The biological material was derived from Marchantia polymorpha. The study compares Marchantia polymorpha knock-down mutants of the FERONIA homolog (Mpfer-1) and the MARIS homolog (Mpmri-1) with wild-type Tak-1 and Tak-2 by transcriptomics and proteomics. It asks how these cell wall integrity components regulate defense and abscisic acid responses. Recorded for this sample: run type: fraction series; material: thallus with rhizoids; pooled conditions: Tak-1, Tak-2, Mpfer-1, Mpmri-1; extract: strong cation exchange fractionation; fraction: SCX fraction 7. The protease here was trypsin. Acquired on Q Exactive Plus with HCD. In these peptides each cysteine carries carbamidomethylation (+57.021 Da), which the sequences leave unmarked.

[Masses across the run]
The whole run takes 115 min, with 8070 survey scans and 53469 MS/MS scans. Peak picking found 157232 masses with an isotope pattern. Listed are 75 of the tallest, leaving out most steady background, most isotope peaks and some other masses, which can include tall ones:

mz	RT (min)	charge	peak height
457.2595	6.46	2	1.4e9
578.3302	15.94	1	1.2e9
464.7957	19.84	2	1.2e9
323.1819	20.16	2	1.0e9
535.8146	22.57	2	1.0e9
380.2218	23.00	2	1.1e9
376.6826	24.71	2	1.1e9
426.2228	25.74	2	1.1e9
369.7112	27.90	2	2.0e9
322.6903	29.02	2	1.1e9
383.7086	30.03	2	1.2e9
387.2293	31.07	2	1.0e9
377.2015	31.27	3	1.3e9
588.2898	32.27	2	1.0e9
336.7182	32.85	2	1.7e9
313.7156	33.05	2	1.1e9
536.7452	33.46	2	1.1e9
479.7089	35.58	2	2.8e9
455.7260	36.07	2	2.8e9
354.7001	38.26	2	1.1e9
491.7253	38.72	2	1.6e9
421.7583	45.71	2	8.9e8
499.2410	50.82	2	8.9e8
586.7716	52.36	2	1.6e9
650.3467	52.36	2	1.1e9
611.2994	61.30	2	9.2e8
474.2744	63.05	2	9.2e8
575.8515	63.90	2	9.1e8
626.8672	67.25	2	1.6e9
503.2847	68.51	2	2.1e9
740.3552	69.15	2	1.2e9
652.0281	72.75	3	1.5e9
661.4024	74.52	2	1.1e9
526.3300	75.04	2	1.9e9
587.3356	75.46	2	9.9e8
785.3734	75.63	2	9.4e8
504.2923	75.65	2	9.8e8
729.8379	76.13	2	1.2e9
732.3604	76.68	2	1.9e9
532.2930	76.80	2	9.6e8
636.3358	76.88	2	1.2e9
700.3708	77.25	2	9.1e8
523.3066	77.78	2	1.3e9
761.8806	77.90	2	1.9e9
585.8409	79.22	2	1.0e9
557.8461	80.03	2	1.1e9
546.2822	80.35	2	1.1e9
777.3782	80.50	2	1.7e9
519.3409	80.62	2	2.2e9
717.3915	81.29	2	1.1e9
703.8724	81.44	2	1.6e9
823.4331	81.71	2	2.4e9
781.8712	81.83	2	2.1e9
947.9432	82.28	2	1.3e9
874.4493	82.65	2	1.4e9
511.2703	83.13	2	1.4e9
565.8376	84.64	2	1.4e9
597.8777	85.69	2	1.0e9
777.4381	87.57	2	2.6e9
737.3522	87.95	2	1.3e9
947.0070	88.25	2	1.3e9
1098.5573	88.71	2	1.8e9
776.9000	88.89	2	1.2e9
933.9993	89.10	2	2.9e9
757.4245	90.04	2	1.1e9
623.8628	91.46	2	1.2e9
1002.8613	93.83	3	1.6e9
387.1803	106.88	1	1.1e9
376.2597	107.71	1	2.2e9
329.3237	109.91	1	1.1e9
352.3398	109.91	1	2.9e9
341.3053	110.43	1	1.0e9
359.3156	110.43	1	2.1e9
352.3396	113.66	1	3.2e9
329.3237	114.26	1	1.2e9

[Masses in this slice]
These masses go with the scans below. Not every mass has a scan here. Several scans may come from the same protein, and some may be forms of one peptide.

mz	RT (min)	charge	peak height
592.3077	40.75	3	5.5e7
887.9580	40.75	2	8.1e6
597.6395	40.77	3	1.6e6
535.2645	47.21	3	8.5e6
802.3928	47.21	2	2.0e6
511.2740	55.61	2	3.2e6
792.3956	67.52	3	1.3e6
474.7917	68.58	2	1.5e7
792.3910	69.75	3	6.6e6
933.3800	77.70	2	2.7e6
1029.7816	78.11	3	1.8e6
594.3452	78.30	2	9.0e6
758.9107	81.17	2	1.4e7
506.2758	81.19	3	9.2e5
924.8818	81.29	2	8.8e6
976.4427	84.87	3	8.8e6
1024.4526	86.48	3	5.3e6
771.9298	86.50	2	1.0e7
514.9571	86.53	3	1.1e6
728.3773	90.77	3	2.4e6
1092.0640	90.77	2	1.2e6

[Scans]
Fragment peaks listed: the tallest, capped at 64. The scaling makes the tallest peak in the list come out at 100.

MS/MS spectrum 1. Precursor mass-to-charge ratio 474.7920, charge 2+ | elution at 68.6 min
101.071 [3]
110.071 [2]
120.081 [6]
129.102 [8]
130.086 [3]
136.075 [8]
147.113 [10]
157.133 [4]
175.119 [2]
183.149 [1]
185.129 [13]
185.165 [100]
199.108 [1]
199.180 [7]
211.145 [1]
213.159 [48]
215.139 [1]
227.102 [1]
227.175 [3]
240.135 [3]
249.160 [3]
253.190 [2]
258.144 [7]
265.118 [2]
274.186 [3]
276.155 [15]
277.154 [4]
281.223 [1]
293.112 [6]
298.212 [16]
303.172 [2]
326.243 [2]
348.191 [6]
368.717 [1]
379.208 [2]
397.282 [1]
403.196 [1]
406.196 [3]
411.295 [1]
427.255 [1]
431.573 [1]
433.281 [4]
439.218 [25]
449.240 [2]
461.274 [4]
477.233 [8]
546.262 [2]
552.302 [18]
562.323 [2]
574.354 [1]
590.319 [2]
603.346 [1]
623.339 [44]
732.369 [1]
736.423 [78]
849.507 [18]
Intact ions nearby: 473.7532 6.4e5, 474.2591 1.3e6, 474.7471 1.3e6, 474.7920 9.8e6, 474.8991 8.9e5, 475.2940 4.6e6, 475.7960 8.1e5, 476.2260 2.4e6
ID: VLIALYEK
How sure: 99%
From: glutathione transferase (AXG93_2035s1010, A0A176VP78)
Fragment annotation:
147.113 y_1
276.155 y_2
439.218 y_3
552.302 y_4
623.339 y_5
736.423 y_6
368.717 y_6²⁺
849.507 y_7
213.159 b_2
326.243 b_3
397.282 b_4
129.102 y_1-H2O
130.086 y_1-NH3
258.144 y_2-H2O
185.165 a_2
157.133 internal IA-CO
185.129 internal IA
199.180 internal LI-CO
227.175 internal LI
249.160 internal LY-CO
265.118 internal YE-CO
277.154 internal LY
293.112 internal YE
298.212 internal LIA
348.191 internal ALY
406.196 internal LYE
411.295 internal LIAL
461.274 internal IALY
477.233 internal ALYE
136.075 imm. Y

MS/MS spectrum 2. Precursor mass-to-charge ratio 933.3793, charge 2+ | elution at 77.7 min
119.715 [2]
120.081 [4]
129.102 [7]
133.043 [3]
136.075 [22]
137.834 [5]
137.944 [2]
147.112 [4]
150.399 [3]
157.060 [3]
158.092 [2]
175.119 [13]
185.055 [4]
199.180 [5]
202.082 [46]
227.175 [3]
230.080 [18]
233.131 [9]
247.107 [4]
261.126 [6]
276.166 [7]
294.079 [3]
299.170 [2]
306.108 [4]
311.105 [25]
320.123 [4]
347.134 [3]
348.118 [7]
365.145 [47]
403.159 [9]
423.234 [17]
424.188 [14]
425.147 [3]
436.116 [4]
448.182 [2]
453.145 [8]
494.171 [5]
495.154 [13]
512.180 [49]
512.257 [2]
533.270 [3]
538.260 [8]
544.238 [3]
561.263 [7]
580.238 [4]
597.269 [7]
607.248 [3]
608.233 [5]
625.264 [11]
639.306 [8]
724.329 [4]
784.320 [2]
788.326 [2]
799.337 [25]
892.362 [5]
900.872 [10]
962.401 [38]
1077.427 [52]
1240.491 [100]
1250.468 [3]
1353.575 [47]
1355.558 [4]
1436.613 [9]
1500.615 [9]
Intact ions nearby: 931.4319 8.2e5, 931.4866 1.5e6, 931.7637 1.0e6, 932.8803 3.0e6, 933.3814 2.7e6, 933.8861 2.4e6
ID: SNYM[Oxidation]IYDYCTDFTR selected as M+1
How sure: 99%
From: Xyloglucan endotransglucosylase/hydrolase (MARPO_0177s0014, A0A2R6W2C1)
Fragment annotation:
175.119 y_1
276.166 y_2
423.234 y_3
538.260 y_4
639.306 y_5
799.337 y_6
962.401 y_7
1077.427 y_8
1240.491 y_9
1353.575 y_10
1500.615 y_11
202.082 b_2
365.145 b_3
512.180 b_4
625.264 b_5
788.326 b_6
158.092 y_1-NH3
1436.613 y_11-CH4SO
185.055 b_2-NH3
347.134 b_3-H2O
348.118 b_3-NH3
448.182 b_4-CH4SO
494.171 b_4-H2O
495.154 b_4-NH3
561.263 b_5-CH4SO
607.248 b_5-H2O
608.233 b_5-NH3
724.329 b_6-CH4SO
597.269 a_5
900.872 prec-CH4SO²⁺
233.131 internal M[Oxidation]I-CO
261.126 internal M[Oxidation]I
311.105 internal YM[Oxidation]
424.188 internal YM[Oxidation]I
425.147 internal NYM[Oxidation]
120.081 imm. F
133.043 imm. C(cam)
136.075 imm. Y

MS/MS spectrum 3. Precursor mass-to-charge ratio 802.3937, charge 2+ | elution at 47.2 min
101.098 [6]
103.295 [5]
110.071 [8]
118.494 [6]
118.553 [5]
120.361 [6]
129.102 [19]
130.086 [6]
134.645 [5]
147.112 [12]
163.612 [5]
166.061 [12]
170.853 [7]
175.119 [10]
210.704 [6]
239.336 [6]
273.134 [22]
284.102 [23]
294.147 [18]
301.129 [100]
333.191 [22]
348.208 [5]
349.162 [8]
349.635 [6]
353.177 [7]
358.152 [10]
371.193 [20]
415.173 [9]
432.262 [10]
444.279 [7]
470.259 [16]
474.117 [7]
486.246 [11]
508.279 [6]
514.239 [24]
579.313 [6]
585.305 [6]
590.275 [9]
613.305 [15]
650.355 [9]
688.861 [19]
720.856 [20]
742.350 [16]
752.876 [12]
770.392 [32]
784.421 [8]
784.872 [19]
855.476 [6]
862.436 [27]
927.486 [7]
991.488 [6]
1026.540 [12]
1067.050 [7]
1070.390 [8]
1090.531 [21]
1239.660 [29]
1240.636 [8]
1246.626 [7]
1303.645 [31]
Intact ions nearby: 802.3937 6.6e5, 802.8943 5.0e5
ID: YHGGVVEPDAATLM[Oxidation]K
How sure: 99%
From: YchJ-like middle NTF2-like domain-containing protein (AXG93_154s2140, A0A176VIF4)
Fragment annotation:
147.112 y_1
294.147 y_2
508.279 y_4
579.313 y_5
650.355 y_6
862.436 y_8
991.488 y_9
1090.531 y_10
1246.626 y_12
1303.645 y_13
720.856 y_14²⁺
301.129 b_2
358.152 b_3
415.173 b_4
514.239 b_5
613.305 b_6
742.350 b_7
129.102 y_1-H2O
130.086 y_1-NH3
444.279 y_4-CH4SO
1026.540 y_10-CH4SO
1239.660 y_13-CH4SO
688.861 y_14-CH4SO²⁺
590.275 b_12-H2O²⁺
273.134 a_2
486.246 a_5
770.392 prec-CH4SO²⁺
110.071 imm. H

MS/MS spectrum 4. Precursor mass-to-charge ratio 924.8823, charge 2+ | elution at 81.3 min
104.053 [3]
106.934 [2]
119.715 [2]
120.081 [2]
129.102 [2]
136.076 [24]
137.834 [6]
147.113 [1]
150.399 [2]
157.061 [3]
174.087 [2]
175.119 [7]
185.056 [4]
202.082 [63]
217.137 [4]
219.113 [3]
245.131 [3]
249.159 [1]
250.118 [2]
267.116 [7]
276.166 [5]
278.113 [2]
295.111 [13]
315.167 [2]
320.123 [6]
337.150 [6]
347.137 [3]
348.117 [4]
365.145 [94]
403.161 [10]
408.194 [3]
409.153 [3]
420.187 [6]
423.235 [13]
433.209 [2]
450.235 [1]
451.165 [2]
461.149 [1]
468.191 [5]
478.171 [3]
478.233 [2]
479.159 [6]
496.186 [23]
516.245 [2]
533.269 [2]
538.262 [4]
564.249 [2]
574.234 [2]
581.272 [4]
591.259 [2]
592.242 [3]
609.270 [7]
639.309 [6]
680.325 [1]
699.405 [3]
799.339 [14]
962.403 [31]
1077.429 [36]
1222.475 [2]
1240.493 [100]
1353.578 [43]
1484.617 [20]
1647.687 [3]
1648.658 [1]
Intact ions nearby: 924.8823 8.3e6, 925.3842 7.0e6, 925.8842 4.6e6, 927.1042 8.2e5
ID: SNYMIYDYCTDFTR
How sure: 99%
From: Xyloglucan endotransglucosylase/hydrolase (MARPO_0177s0014, A0A2R6W2C1)
Fragment annotation:
175.119 y_1
276.166 y_2
423.235 y_3
538.262 y_4
639.309 y_5
799.339 y_6
962.403 y_7
1077.429 y_8
1240.493 y_9
1353.578 y_10
1484.617 y_11
1647.687 y_12
202.082 b_2
365.145 b_3
496.186 b_4
609.270 b_5
1222.475 y_9-H2O
185.056 b_2-NH3
347.137 b_3-H2O
348.117 b_3-NH3
478.171 b_4-H2O
479.159 b_4-NH3
591.259 b_5-H2O
592.242 b_5-NH3
174.087 a_2
337.150 a_3
468.191 a_4
581.272 a_5
217.137 internal MI-CO
245.131 internal MI
250.118 internal NY-CO
267.116 internal YM-CO
278.113 internal NY
295.111 internal YM
408.194 internal YMI
409.153 internal NYM
104.053 imm. M
120.081 imm. F
136.076 imm. Y

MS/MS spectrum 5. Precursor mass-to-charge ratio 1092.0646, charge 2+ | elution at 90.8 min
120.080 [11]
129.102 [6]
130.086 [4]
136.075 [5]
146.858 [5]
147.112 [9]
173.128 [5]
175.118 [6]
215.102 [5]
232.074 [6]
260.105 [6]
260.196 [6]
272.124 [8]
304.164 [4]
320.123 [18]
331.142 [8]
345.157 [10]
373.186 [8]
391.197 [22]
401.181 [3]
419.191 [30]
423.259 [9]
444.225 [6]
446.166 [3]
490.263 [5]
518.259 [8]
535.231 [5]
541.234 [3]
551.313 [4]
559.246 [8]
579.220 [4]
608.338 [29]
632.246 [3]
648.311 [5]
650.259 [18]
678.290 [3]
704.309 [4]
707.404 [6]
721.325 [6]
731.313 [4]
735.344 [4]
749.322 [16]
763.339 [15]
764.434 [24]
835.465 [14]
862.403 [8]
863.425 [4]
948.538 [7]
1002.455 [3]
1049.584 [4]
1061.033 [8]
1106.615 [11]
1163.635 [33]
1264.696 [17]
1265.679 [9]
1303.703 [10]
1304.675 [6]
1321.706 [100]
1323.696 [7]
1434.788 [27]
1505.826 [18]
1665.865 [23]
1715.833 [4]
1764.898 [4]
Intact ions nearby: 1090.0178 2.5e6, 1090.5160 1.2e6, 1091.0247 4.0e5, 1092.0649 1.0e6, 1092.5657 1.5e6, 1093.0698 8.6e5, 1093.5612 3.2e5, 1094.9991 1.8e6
ID: VDGFVCAIGTGGTLAGVGQYLK
How sure: 99%
From: Cysteine synthase 1 (AXG93_3562s1020, A0A176WTG0)
Fragment annotation:
147.112 y_1
260.196 y_2
423.259 y_3
551.313 y_4
608.338 y_5
707.404 y_6
764.434 y_7
835.465 y_8
948.538 y_9
1049.584 y_10
1106.615 y_11
1163.635 y_12
1264.696 y_13
1321.706 y_14
1434.788 y_15
1505.826 y_16
1665.865 y_17
215.102 b_2
272.124 b_3
419.191 b_4
518.259 b_5
678.290 b_6
749.322 b_7
862.403 b_8
129.102 y_1-H2O
130.086 y_1-NH3
1303.703 y_14-H2O
1304.675 y_14-NH3
401.181 b_4-H2O
731.313 b_7-H2O
1002.455 b_10-H2O
391.197 a_4
490.263 a_5
232.074 internal CA
260.105 internal VC
304.164 internal GFV
320.123 internal DGF
331.142 internal VCA
345.157 internal CAI
444.225 internal VCAI
120.080 imm. F
136.075 imm. Y

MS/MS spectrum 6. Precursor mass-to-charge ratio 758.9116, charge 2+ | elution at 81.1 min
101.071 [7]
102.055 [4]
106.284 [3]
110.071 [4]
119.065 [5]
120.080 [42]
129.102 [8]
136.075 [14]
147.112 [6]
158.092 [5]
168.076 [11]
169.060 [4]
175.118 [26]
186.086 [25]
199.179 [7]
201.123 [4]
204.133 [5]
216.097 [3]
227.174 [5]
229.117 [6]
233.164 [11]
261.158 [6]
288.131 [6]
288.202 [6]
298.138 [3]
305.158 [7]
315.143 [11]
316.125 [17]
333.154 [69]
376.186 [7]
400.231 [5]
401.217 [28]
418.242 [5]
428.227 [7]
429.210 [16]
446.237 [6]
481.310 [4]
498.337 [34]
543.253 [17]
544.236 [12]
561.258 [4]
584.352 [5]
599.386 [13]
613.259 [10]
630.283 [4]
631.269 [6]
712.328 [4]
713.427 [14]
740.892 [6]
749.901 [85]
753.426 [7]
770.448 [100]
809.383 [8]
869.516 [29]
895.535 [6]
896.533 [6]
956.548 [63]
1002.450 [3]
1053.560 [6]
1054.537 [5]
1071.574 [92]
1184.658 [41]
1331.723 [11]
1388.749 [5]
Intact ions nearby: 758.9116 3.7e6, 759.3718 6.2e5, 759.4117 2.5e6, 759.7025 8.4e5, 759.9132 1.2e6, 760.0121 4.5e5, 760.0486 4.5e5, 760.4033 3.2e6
ID: QGFIDSVGNTPLIR
How sure: 99%
From: Cysteine synthase 1 (AXG93_3562s1020, A0A176WTG0)
Fragment annotation:
175.118 y_1
288.202 y_2
498.337 y_4
599.386 y_5
713.427 y_6
770.448 y_7
869.516 y_8
956.548 y_9
1071.574 y_10
1184.658 y_11
1331.723 y_12
1388.749 y_13
186.086 b_2
333.154 b_3
446.237 b_4
481.310 y_4-NH3
753.426 y_7-NH3
1053.560 y_10-H2O
168.076 b_2-H2O
169.060 b_2-NH3
315.143 b_3-H2O
316.125 b_3-NH3
428.227 b_4-H2O
429.210 b_4-NH3
543.253 b_5-H2O
544.236 b_5-NH3
630.283 b_6-H2O
631.269 b_6-NH3
1002.450 b_10-NH3
101.071 a_1
158.092 a_2
305.158 a_3
418.242 a_4
749.901 prec-H2O²⁺
199.179 internal LI-CO
201.123 internal ID-CO
216.097 internal NT
227.174 internal LI
229.117 internal ID
233.164 internal FI-CO
261.158 internal FI
376.186 internal FID
120.080 imm. F

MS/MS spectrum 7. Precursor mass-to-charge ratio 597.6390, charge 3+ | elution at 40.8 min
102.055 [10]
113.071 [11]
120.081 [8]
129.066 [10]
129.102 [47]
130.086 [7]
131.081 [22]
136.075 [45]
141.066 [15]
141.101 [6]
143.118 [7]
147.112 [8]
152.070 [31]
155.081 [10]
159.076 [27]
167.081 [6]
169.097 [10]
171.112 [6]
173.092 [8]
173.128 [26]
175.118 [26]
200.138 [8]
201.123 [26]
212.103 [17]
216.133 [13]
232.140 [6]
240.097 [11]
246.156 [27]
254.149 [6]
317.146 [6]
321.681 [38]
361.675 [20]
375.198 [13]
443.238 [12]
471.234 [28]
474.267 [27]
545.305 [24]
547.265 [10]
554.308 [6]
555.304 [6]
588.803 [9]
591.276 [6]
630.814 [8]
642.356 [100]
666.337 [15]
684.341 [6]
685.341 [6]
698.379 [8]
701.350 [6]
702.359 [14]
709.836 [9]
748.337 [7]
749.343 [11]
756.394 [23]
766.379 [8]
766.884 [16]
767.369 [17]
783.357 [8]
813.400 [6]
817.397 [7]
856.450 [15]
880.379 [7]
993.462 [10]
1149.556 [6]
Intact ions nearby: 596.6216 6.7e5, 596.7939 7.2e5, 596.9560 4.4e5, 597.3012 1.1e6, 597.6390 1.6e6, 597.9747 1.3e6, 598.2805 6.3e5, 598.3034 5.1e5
ID: no reliable match

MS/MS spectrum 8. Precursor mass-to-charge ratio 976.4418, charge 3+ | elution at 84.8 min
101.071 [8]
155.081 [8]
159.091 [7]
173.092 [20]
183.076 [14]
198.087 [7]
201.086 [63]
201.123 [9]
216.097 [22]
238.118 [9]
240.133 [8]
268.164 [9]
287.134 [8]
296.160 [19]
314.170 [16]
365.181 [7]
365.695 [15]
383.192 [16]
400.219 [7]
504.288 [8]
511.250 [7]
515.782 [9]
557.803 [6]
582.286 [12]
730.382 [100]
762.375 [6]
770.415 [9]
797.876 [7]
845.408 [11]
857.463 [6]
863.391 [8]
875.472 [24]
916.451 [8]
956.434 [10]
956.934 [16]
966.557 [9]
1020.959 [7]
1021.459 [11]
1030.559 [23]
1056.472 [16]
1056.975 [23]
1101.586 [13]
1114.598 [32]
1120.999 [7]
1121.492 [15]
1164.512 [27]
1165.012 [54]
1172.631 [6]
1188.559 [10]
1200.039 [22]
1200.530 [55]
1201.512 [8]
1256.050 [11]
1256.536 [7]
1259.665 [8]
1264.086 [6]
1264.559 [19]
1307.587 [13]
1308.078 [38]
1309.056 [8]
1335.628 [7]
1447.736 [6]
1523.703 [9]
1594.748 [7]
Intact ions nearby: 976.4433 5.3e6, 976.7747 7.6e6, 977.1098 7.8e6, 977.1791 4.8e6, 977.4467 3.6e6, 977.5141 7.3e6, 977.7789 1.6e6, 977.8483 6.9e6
ID: EALSQASEAEWMASTFSNAADPENSRK
How sure: 99%
From: YchJ-like middle NTF2-like domain-containing protein (AXG93_154s2140, A0A176VIF4)
Fragment annotation:
504.288 y_4
730.382 y_6
365.695 y_6²⁺
845.408 y_7
916.451 y_8
1188.559 y_11
1335.628 y_12
1523.703 y_14
1594.748 y_15
797.876 y_15²⁺
863.391 y_16²⁺
956.434 y_17²⁺
1020.959 y_18²⁺
1056.472 y_19²⁺
1120.999 y_20²⁺
1164.512 y_21²⁺
1200.039 y_22²⁺
1307.587 y_24²⁺
201.086 b_2
314.170 b_3
183.076 b_2-H2O
296.160 b_3-H2O
383.192 b_4-H2O
511.250 b_5-H2O
582.286 b_6-H2O
173.092 a_2
198.087 internal SQ-H2O
201.123 internal LS
216.097 internal SQ
287.134 internal SQA
400.219 internal ALSQ
101.071 imm. Q
159.091 imm. W
956.934 y_17²⁺ iso1
1021.459 y_18²⁺ iso1
1056.975 y_19²⁺ iso1
1121.492 y_20²⁺ iso1
1165.012 y_21²⁺ iso1
1308.078 y_24²⁺ iso1
Probably co-isolated: HAGAPVAGTIPAAPASLGMSAAPM[Oxidation]VLEVAQK (3+, m/z 977.18): b_10 875.472, y_9 1030.559, b_13 1114.598, y_11 1172.631, y_12 1259.665, y_14 1447.736

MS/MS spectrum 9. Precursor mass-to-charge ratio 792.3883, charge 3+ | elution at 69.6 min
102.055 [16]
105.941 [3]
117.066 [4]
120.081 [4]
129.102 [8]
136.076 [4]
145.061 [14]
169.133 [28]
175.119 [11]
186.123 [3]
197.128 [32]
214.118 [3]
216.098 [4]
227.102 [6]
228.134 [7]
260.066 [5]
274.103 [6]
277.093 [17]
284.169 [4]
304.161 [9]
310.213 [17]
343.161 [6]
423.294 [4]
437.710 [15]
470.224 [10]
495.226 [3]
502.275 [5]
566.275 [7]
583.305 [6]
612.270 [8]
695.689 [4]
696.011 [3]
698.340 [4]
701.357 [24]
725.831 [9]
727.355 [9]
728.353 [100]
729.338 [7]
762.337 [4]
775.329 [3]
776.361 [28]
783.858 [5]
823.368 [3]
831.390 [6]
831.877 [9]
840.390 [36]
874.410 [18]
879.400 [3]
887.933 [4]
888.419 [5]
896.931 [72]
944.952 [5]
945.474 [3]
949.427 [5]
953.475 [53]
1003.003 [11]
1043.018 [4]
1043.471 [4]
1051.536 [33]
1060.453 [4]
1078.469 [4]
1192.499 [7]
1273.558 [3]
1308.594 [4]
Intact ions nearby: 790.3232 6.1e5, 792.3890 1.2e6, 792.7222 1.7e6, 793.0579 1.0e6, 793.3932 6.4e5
ID: SGEPVILQTNIYAN[Deamidated]GNGGREER
How sure: 99%
From: Xyloglucan endotransglucosylase/hydrolase (MARPO_0177s0014, A0A2R6W2C1)
Fragment annotation:
175.119 y_1
304.161 y_2
874.410 y_8
437.710 y_8²⁺
495.226 y_9²⁺
612.270 y_11²⁺
725.831 y_13²⁺
776.361 y_14²⁺
840.390 y_15²⁺
896.931 y_16²⁺
953.475 y_17²⁺
1003.003 y_18²⁺
1051.536 y_19²⁺
701.357 y_19³⁺
145.061 b_2
274.103 b_3
470.224 b_5
583.305 b_6
831.390 y_15-H2O²⁺
831.877 y_15-NH3²⁺
887.933 y_16-H2O²⁺
888.419 y_16-NH3²⁺
944.952 y_17-NH3²⁺
1043.018 y_19-NH3²⁺
117.066 a_2
169.133 internal PV-CO
197.128 internal PV
216.098 internal TN
227.102 internal EP
228.134 internal NI
310.213 internal PVI
423.294 internal PVIL
102.055 imm. E
136.076 imm. Y

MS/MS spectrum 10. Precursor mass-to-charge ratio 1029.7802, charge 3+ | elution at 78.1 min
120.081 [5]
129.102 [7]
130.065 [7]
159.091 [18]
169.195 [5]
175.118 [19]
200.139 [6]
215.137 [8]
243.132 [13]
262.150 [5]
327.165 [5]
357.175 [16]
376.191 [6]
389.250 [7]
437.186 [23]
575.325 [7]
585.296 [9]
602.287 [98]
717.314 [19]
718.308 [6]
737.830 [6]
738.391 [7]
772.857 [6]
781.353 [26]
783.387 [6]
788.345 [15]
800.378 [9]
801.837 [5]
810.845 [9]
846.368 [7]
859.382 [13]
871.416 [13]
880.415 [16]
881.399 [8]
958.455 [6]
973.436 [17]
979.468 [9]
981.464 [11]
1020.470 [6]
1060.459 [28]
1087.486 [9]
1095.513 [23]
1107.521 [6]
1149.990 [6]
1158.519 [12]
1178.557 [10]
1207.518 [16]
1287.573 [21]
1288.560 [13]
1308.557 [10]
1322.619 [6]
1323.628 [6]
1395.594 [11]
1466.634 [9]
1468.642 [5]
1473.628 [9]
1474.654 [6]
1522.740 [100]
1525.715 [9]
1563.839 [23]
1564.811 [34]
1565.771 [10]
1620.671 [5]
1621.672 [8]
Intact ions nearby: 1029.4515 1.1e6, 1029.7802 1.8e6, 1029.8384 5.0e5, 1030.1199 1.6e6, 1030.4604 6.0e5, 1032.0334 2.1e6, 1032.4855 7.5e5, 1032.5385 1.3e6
ID: DREALSQASEAEWM[Oxidation]ASTFSNAADPENSR selected as M+1
How sure: 80%
Other contenders: DREALSQASEAEW[Oxidation]MASTFSNAADPENSR selected as M+1 (5%)
Same sequence; the site is what is uncertain.
From: YchJ-like middle NTF2-like domain-containing protein (AXG93_154s2140, A0A176VIF4)
Fragment annotation, taking the likeliest candidate:
175.118 y_1
262.150 y_2
376.191 y_3
602.287 y_5
717.314 y_6
788.345 y_7
859.382 y_8
973.436 y_9
1060.459 y_10
1207.518 y_11
1308.557 y_12
1395.594 y_13
1466.634 y_14
585.296 b_5
800.378 b_7
871.416 b_8
958.455 b_9
1087.486 b_10
1158.519 b_11
1287.573 b_12
1473.628 b_13
1620.671 b_14
810.845 b_14²⁺
846.368 b_15²⁺
1149.990 b_21²⁺
801.837 b_14-H2O²⁺
120.081 imm. F
159.091 imm. W
1621.672 b_14 iso1

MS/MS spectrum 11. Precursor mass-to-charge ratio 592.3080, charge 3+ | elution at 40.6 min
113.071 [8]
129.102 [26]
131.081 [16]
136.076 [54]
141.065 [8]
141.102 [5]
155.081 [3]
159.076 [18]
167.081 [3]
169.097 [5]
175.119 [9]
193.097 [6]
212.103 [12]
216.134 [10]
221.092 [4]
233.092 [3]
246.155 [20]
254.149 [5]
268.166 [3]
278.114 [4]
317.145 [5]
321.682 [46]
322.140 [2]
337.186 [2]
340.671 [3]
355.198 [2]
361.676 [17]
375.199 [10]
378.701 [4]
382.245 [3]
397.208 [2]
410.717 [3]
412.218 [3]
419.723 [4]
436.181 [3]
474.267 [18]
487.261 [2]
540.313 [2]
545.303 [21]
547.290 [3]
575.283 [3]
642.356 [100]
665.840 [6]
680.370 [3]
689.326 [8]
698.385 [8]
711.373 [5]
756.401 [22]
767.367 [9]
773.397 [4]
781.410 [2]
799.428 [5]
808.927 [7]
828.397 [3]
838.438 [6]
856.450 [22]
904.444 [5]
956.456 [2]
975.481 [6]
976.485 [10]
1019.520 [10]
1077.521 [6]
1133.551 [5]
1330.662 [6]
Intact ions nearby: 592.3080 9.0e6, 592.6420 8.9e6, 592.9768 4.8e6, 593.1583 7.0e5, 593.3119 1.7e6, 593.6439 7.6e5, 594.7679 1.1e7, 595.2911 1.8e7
ID: GTASKPGVTGYNPAVEAR
How sure: 99%
From: YchJ-like middle NTF2-like domain-containing protein (AXG93_154s2140, A0A176VIF4)
Fragment annotation:
175.119 y_1
246.155 y_2
375.199 y_3
474.267 y_4
545.303 y_5
642.356 y_6
321.682 y_6²⁺
756.401 y_7
378.701 y_7²⁺
976.485 y_9
1077.521 y_10
1330.662 y_13
665.840 y_13²⁺
773.397 y_15²⁺
808.927 y_16²⁺
159.076 b_2
317.145 b_4
698.385 b_8
799.428 b_9
856.450 b_10
1019.520 b_11
1133.551 b_12
141.065 b_2-H2O
212.103 b_3-H2O
680.370 b_8-H2O
781.410 b_9-H2O
838.438 b_10-H2O
419.723 b_10-H2O²⁺
131.081 a_2
141.102 internal PA-CO
155.081 internal PG
169.097 internal PA
193.097 internal GY-CO
216.134 internal SK
221.092 internal GY
254.149 internal PGV
268.166 internal PAV
278.114 internal YN
322.140 internal TGY
355.198 internal PGVT
382.245 internal KPGV
397.208 internal PAVE
412.218 internal PGVTG
436.181 internal TGYN
575.283 internal PGVTGY
136.076 imm. Y

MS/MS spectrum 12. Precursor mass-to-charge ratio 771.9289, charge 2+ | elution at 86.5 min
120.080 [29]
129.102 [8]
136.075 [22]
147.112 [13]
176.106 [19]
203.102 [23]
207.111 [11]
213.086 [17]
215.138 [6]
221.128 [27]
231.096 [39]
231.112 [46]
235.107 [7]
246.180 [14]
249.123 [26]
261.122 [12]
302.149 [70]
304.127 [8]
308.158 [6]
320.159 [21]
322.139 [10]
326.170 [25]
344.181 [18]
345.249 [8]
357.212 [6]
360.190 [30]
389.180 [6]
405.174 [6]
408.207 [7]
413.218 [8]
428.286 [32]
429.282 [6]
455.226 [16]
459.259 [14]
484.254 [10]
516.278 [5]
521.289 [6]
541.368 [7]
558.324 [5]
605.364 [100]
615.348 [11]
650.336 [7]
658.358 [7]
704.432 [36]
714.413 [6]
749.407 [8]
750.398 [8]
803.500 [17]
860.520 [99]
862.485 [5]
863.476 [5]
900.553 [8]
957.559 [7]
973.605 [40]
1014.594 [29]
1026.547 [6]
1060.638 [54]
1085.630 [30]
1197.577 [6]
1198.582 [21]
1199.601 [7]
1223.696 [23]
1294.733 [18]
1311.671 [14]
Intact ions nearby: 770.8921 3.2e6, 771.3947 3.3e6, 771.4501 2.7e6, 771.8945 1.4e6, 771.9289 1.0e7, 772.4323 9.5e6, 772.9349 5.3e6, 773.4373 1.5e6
ID: FTAYSLGVVPYVVK
How sure: 99%
From: YchJ-like middle NTF2-like domain-containing protein (AXG93_154s2140, A0A176VIF4)
Fragment annotation:
147.112 y_1
246.180 y_2
345.249 y_3
605.364 y_5
704.432 y_6
803.500 y_7
860.520 y_8
973.605 y_9
1060.638 y_10
1223.696 y_11
1294.733 y_12
249.123 b_2
320.159 b_3
129.102 y_1-H2O
231.112 b_2-H2O
302.149 b_3-H2O
221.128 a_2
207.111 internal AY-CO
235.107 internal AY
261.122 internal PY
304.127 internal AYS-H2O
322.139 internal AYS
357.212 internal SLGV
360.190 internal VPY
459.259 internal VVPY
120.080 imm. F
136.075 imm. Y
Probably co-isolated: TEIGDYLVELSSSK (2+, m/z 770.89): b_2 231.096, b_3 344.181, y_4 408.207, y_5 521.289, y_6 650.336, y_7 749.407, y_8 862.485

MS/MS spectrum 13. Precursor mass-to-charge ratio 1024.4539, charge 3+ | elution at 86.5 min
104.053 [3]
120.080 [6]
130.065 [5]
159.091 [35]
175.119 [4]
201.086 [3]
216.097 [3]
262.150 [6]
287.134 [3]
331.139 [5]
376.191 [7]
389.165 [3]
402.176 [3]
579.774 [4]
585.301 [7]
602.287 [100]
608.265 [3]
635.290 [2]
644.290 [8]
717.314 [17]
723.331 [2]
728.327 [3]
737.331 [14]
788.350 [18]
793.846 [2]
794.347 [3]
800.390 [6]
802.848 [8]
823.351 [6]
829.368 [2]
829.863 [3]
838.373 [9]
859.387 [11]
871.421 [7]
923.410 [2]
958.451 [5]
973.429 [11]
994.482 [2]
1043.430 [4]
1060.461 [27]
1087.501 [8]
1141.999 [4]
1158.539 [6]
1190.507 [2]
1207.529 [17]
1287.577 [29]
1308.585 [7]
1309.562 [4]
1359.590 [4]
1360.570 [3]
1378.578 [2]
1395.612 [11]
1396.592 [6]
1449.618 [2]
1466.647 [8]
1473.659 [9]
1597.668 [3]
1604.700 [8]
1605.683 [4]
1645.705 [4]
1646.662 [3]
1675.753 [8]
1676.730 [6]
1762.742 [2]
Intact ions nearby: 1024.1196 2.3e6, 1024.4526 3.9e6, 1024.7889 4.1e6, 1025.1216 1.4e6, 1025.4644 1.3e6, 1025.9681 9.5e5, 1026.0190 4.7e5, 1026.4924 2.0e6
ID: DREALSQASEAEWMASTFSNAADPENSR selected as M+1
How sure: 99%
From: YchJ-like middle NTF2-like domain-containing protein (AXG93_154s2140, A0A176VIF4)
Fragment annotation:
175.119 y_1
262.150 y_2
376.191 y_3
602.287 y_5
717.314 y_6
788.350 y_7
859.387 y_8
973.429 y_9
1060.461 y_10
1207.529 y_11
1308.585 y_12
1395.612 y_13
1466.647 y_14
1597.668 y_15
585.301 b_5
800.390 b_7
871.421 b_8
958.451 b_9
1087.501 b_10
1158.539 b_11
579.774 b_11²⁺
1287.577 b_12
644.290 b_12²⁺
1473.659 b_13
737.331 b_13²⁺
1604.700 b_14
802.848 b_14²⁺
1675.753 b_15
838.373 b_15²⁺
1762.742 b_16
1141.999 b_21²⁺
1043.430 y_10-NH3
1190.507 y_11-NH3
1378.578 y_13-NH3
1449.618 y_14-NH3
635.290 b_12-H2O²⁺
728.327 b_13-H2O²⁺
793.846 b_14-H2O²⁺
794.347 b_14-NH3²⁺
829.368 b_15-H2O²⁺
829.863 b_15-NH3²⁺
923.410 b_17-H2O²⁺
1396.592 b_26-NH3²⁺
201.086 internal EA
216.097 internal SQ
287.134 internal SQA
389.165 internal WMA
104.053 imm. M
120.080 imm. F
159.091 imm. W

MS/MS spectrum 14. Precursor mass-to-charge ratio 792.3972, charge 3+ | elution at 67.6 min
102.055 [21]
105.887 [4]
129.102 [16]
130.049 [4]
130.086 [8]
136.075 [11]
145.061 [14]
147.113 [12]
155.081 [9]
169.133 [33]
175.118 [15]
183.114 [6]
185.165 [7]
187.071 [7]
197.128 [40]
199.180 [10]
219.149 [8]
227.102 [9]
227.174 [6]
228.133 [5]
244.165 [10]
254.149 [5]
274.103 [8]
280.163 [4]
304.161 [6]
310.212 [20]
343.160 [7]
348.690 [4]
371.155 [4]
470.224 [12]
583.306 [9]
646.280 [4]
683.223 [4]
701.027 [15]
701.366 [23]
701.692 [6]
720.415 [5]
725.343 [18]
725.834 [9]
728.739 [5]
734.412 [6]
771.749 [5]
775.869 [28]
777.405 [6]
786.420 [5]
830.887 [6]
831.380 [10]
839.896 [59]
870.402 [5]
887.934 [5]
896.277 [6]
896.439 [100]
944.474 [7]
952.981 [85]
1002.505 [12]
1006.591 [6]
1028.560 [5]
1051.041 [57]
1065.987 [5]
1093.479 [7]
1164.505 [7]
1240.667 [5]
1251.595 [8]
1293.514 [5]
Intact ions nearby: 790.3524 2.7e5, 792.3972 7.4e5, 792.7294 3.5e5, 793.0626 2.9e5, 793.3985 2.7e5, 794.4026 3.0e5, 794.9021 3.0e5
ID: SGEPVILQTNIYANGNGGREER selected as M+1
How sure: 90%
From: Xyloglucan endotransglucosylase/hydrolase (MARPO_0177s0014, A0A2R6W2C1)
Fragment annotation:
175.118 y_1
304.161 y_2
725.343 y_13²⁺
775.869 y_14²⁺
839.896 y_15²⁺
896.439 y_16²⁺
952.981 y_17²⁺
1002.505 y_18²⁺
1051.041 y_19²⁺
701.027 y_19³⁺
145.061 b_2
274.103 b_3
371.155 b_4
470.224 b_5
583.306 b_6
830.887 y_15-H2O²⁺
831.380 y_15-NH3²⁺
944.474 y_17-NH3²⁺
343.160 a_4
169.133 internal PV-CO
187.071 internal GE
197.128 internal PV
199.180 internal IL-CO
227.102 internal EP
227.174 internal IL
228.133 internal NI
310.212 internal PVI
102.055 imm. E
136.075 imm. Y
701.366 y_19³⁺ iso1

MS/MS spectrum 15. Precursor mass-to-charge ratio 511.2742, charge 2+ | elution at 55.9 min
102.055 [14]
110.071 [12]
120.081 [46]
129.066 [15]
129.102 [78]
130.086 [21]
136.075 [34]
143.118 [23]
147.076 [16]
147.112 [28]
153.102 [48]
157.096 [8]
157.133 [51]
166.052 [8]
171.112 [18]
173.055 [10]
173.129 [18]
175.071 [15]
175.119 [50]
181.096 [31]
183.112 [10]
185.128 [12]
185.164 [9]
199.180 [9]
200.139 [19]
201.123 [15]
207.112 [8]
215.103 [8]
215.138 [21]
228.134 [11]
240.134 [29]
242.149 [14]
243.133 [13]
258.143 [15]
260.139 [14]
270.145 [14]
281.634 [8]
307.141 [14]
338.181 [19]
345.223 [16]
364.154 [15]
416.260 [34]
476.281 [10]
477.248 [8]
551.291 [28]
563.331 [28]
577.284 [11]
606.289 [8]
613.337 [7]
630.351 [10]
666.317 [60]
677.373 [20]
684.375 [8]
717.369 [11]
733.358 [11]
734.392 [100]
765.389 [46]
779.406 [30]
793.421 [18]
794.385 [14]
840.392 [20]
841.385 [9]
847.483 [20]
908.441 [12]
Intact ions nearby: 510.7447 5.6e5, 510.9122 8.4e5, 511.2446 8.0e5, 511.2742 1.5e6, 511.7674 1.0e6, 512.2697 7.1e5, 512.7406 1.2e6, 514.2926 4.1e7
ID: SSLGNFAAVR
How sure: 99%
From: Cysteine synthase 1 (AXG93_3562s1020, A0A176WTG0)
Fragment annotation:
175.119 y_1
345.223 y_3
416.260 y_4
563.331 y_5
677.373 y_6
734.392 y_7
847.483 y_8
175.071 b_2
606.289 b_6
717.369 y_7-NH3
270.145 b_3-H2O
147.076 a_2
240.134 internal SLG-H2O
242.149 internal AAV
258.143 internal SLG
120.081 imm. F

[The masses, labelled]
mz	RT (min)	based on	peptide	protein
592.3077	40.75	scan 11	GTASKPGVTGYNPAVEAR	YchJ-like middle NTF2-like domain-containing protein (A0A176VIF4)
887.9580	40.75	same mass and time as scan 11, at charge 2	GTASKPGVTGYNPAVEAR	YchJ-like middle NTF2-like domain-containing protein (A0A176VIF4)
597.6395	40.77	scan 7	unknown	-
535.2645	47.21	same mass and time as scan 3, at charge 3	YHGGVVEPDAATLM[Oxidation]K	YchJ-like middle NTF2-like domain-containing protein (A0A176VIF4)
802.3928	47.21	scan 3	YHGGVVEPDAATLM[Oxidation]K	YchJ-like middle NTF2-like domain-containing protein (A0A176VIF4)
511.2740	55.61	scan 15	SSLGNFAAVR	Cysteine synthase 1 (A0A176WTG0)
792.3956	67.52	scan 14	SGEPVILQTNIYANGNGGREER selected as M+1	Xyloglucan endotransglucosylase/hydrolase (A0A2R6W2C1)
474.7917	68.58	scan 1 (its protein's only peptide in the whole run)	VLIALYEK	glutathione transferase (A0A176VP78) (rests on one peptide)
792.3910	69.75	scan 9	SGEPVILQTNIYAN[Deamidated]GNGGREER	Xyloglucan endotransglucosylase/hydrolase (A0A2R6W2C1)
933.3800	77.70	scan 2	SNYM[Oxidation]IYDYCTDFTR selected as M+1	Xyloglucan endotransglucosylase/hydrolase (A0A2R6W2C1)
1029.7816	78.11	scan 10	DREALSQASEAEWM[Oxidation]ASTFSNAADPENSR selected as M+1 (site uncertain)	YchJ-like middle NTF2-like domain-containing protein (A0A176VIF4)
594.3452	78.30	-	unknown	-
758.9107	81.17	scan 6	QGFIDSVGNTPLIR	Cysteine synthase 1 (A0A176WTG0)
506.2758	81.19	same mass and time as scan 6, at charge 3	QGFIDSVGNTPLIR	Cysteine synthase 1 (A0A176WTG0)
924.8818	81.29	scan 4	SNYMIYDYCTDFTR	Xyloglucan endotransglucosylase/hydrolase (A0A2R6W2C1)
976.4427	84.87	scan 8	EALSQASEAEWMASTFSNAADPENSRK	YchJ-like middle NTF2-like domain-containing protein (A0A176VIF4)
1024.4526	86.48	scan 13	DREALSQASEAEWMASTFSNAADPENSR selected as M+1	YchJ-like middle NTF2-like domain-containing protein (A0A176VIF4)
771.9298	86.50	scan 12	FTAYSLGVVPYVVK	YchJ-like middle NTF2-like domain-containing protein (A0A176VIF4)
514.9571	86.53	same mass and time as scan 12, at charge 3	FTAYSLGVVPYVVK	YchJ-like middle NTF2-like domain-containing protein (A0A176VIF4)
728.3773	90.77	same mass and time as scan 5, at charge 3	VDGFVCAIGTGGTLAGVGQYLK	Cysteine synthase 1 (A0A176WTG0)
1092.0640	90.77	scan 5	VDGFVCAIGTGGTLAGVGQYLK	Cysteine synthase 1 (A0A176WTG0)

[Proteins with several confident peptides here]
- Scans 2, 4, 9 and 14: 2 peptides of Xyloglucan endotransglucosylase/hydrolase (MARPO_0177s0014, A0A2R6W2C1). These scans cover residues 125-146 and 277-290 of its 304 residues.
- Scans 3, 8, 10, 11, 12 and 13: 5 peptides of YchJ-like middle NTF2-like domain-containing protein (AXG93_154s2140, A0A176VIF4). These scans cover residues 109-123, 126-139, 221-249 and 254-271 of its 284 residues.
- Scans 5, 6 and 15: 3 peptides of Cysteine synthase 1 (AXG93_3562s1020, A0A176WTG0). These scans cover residues 45-68 and 227-248 of its 445 residues.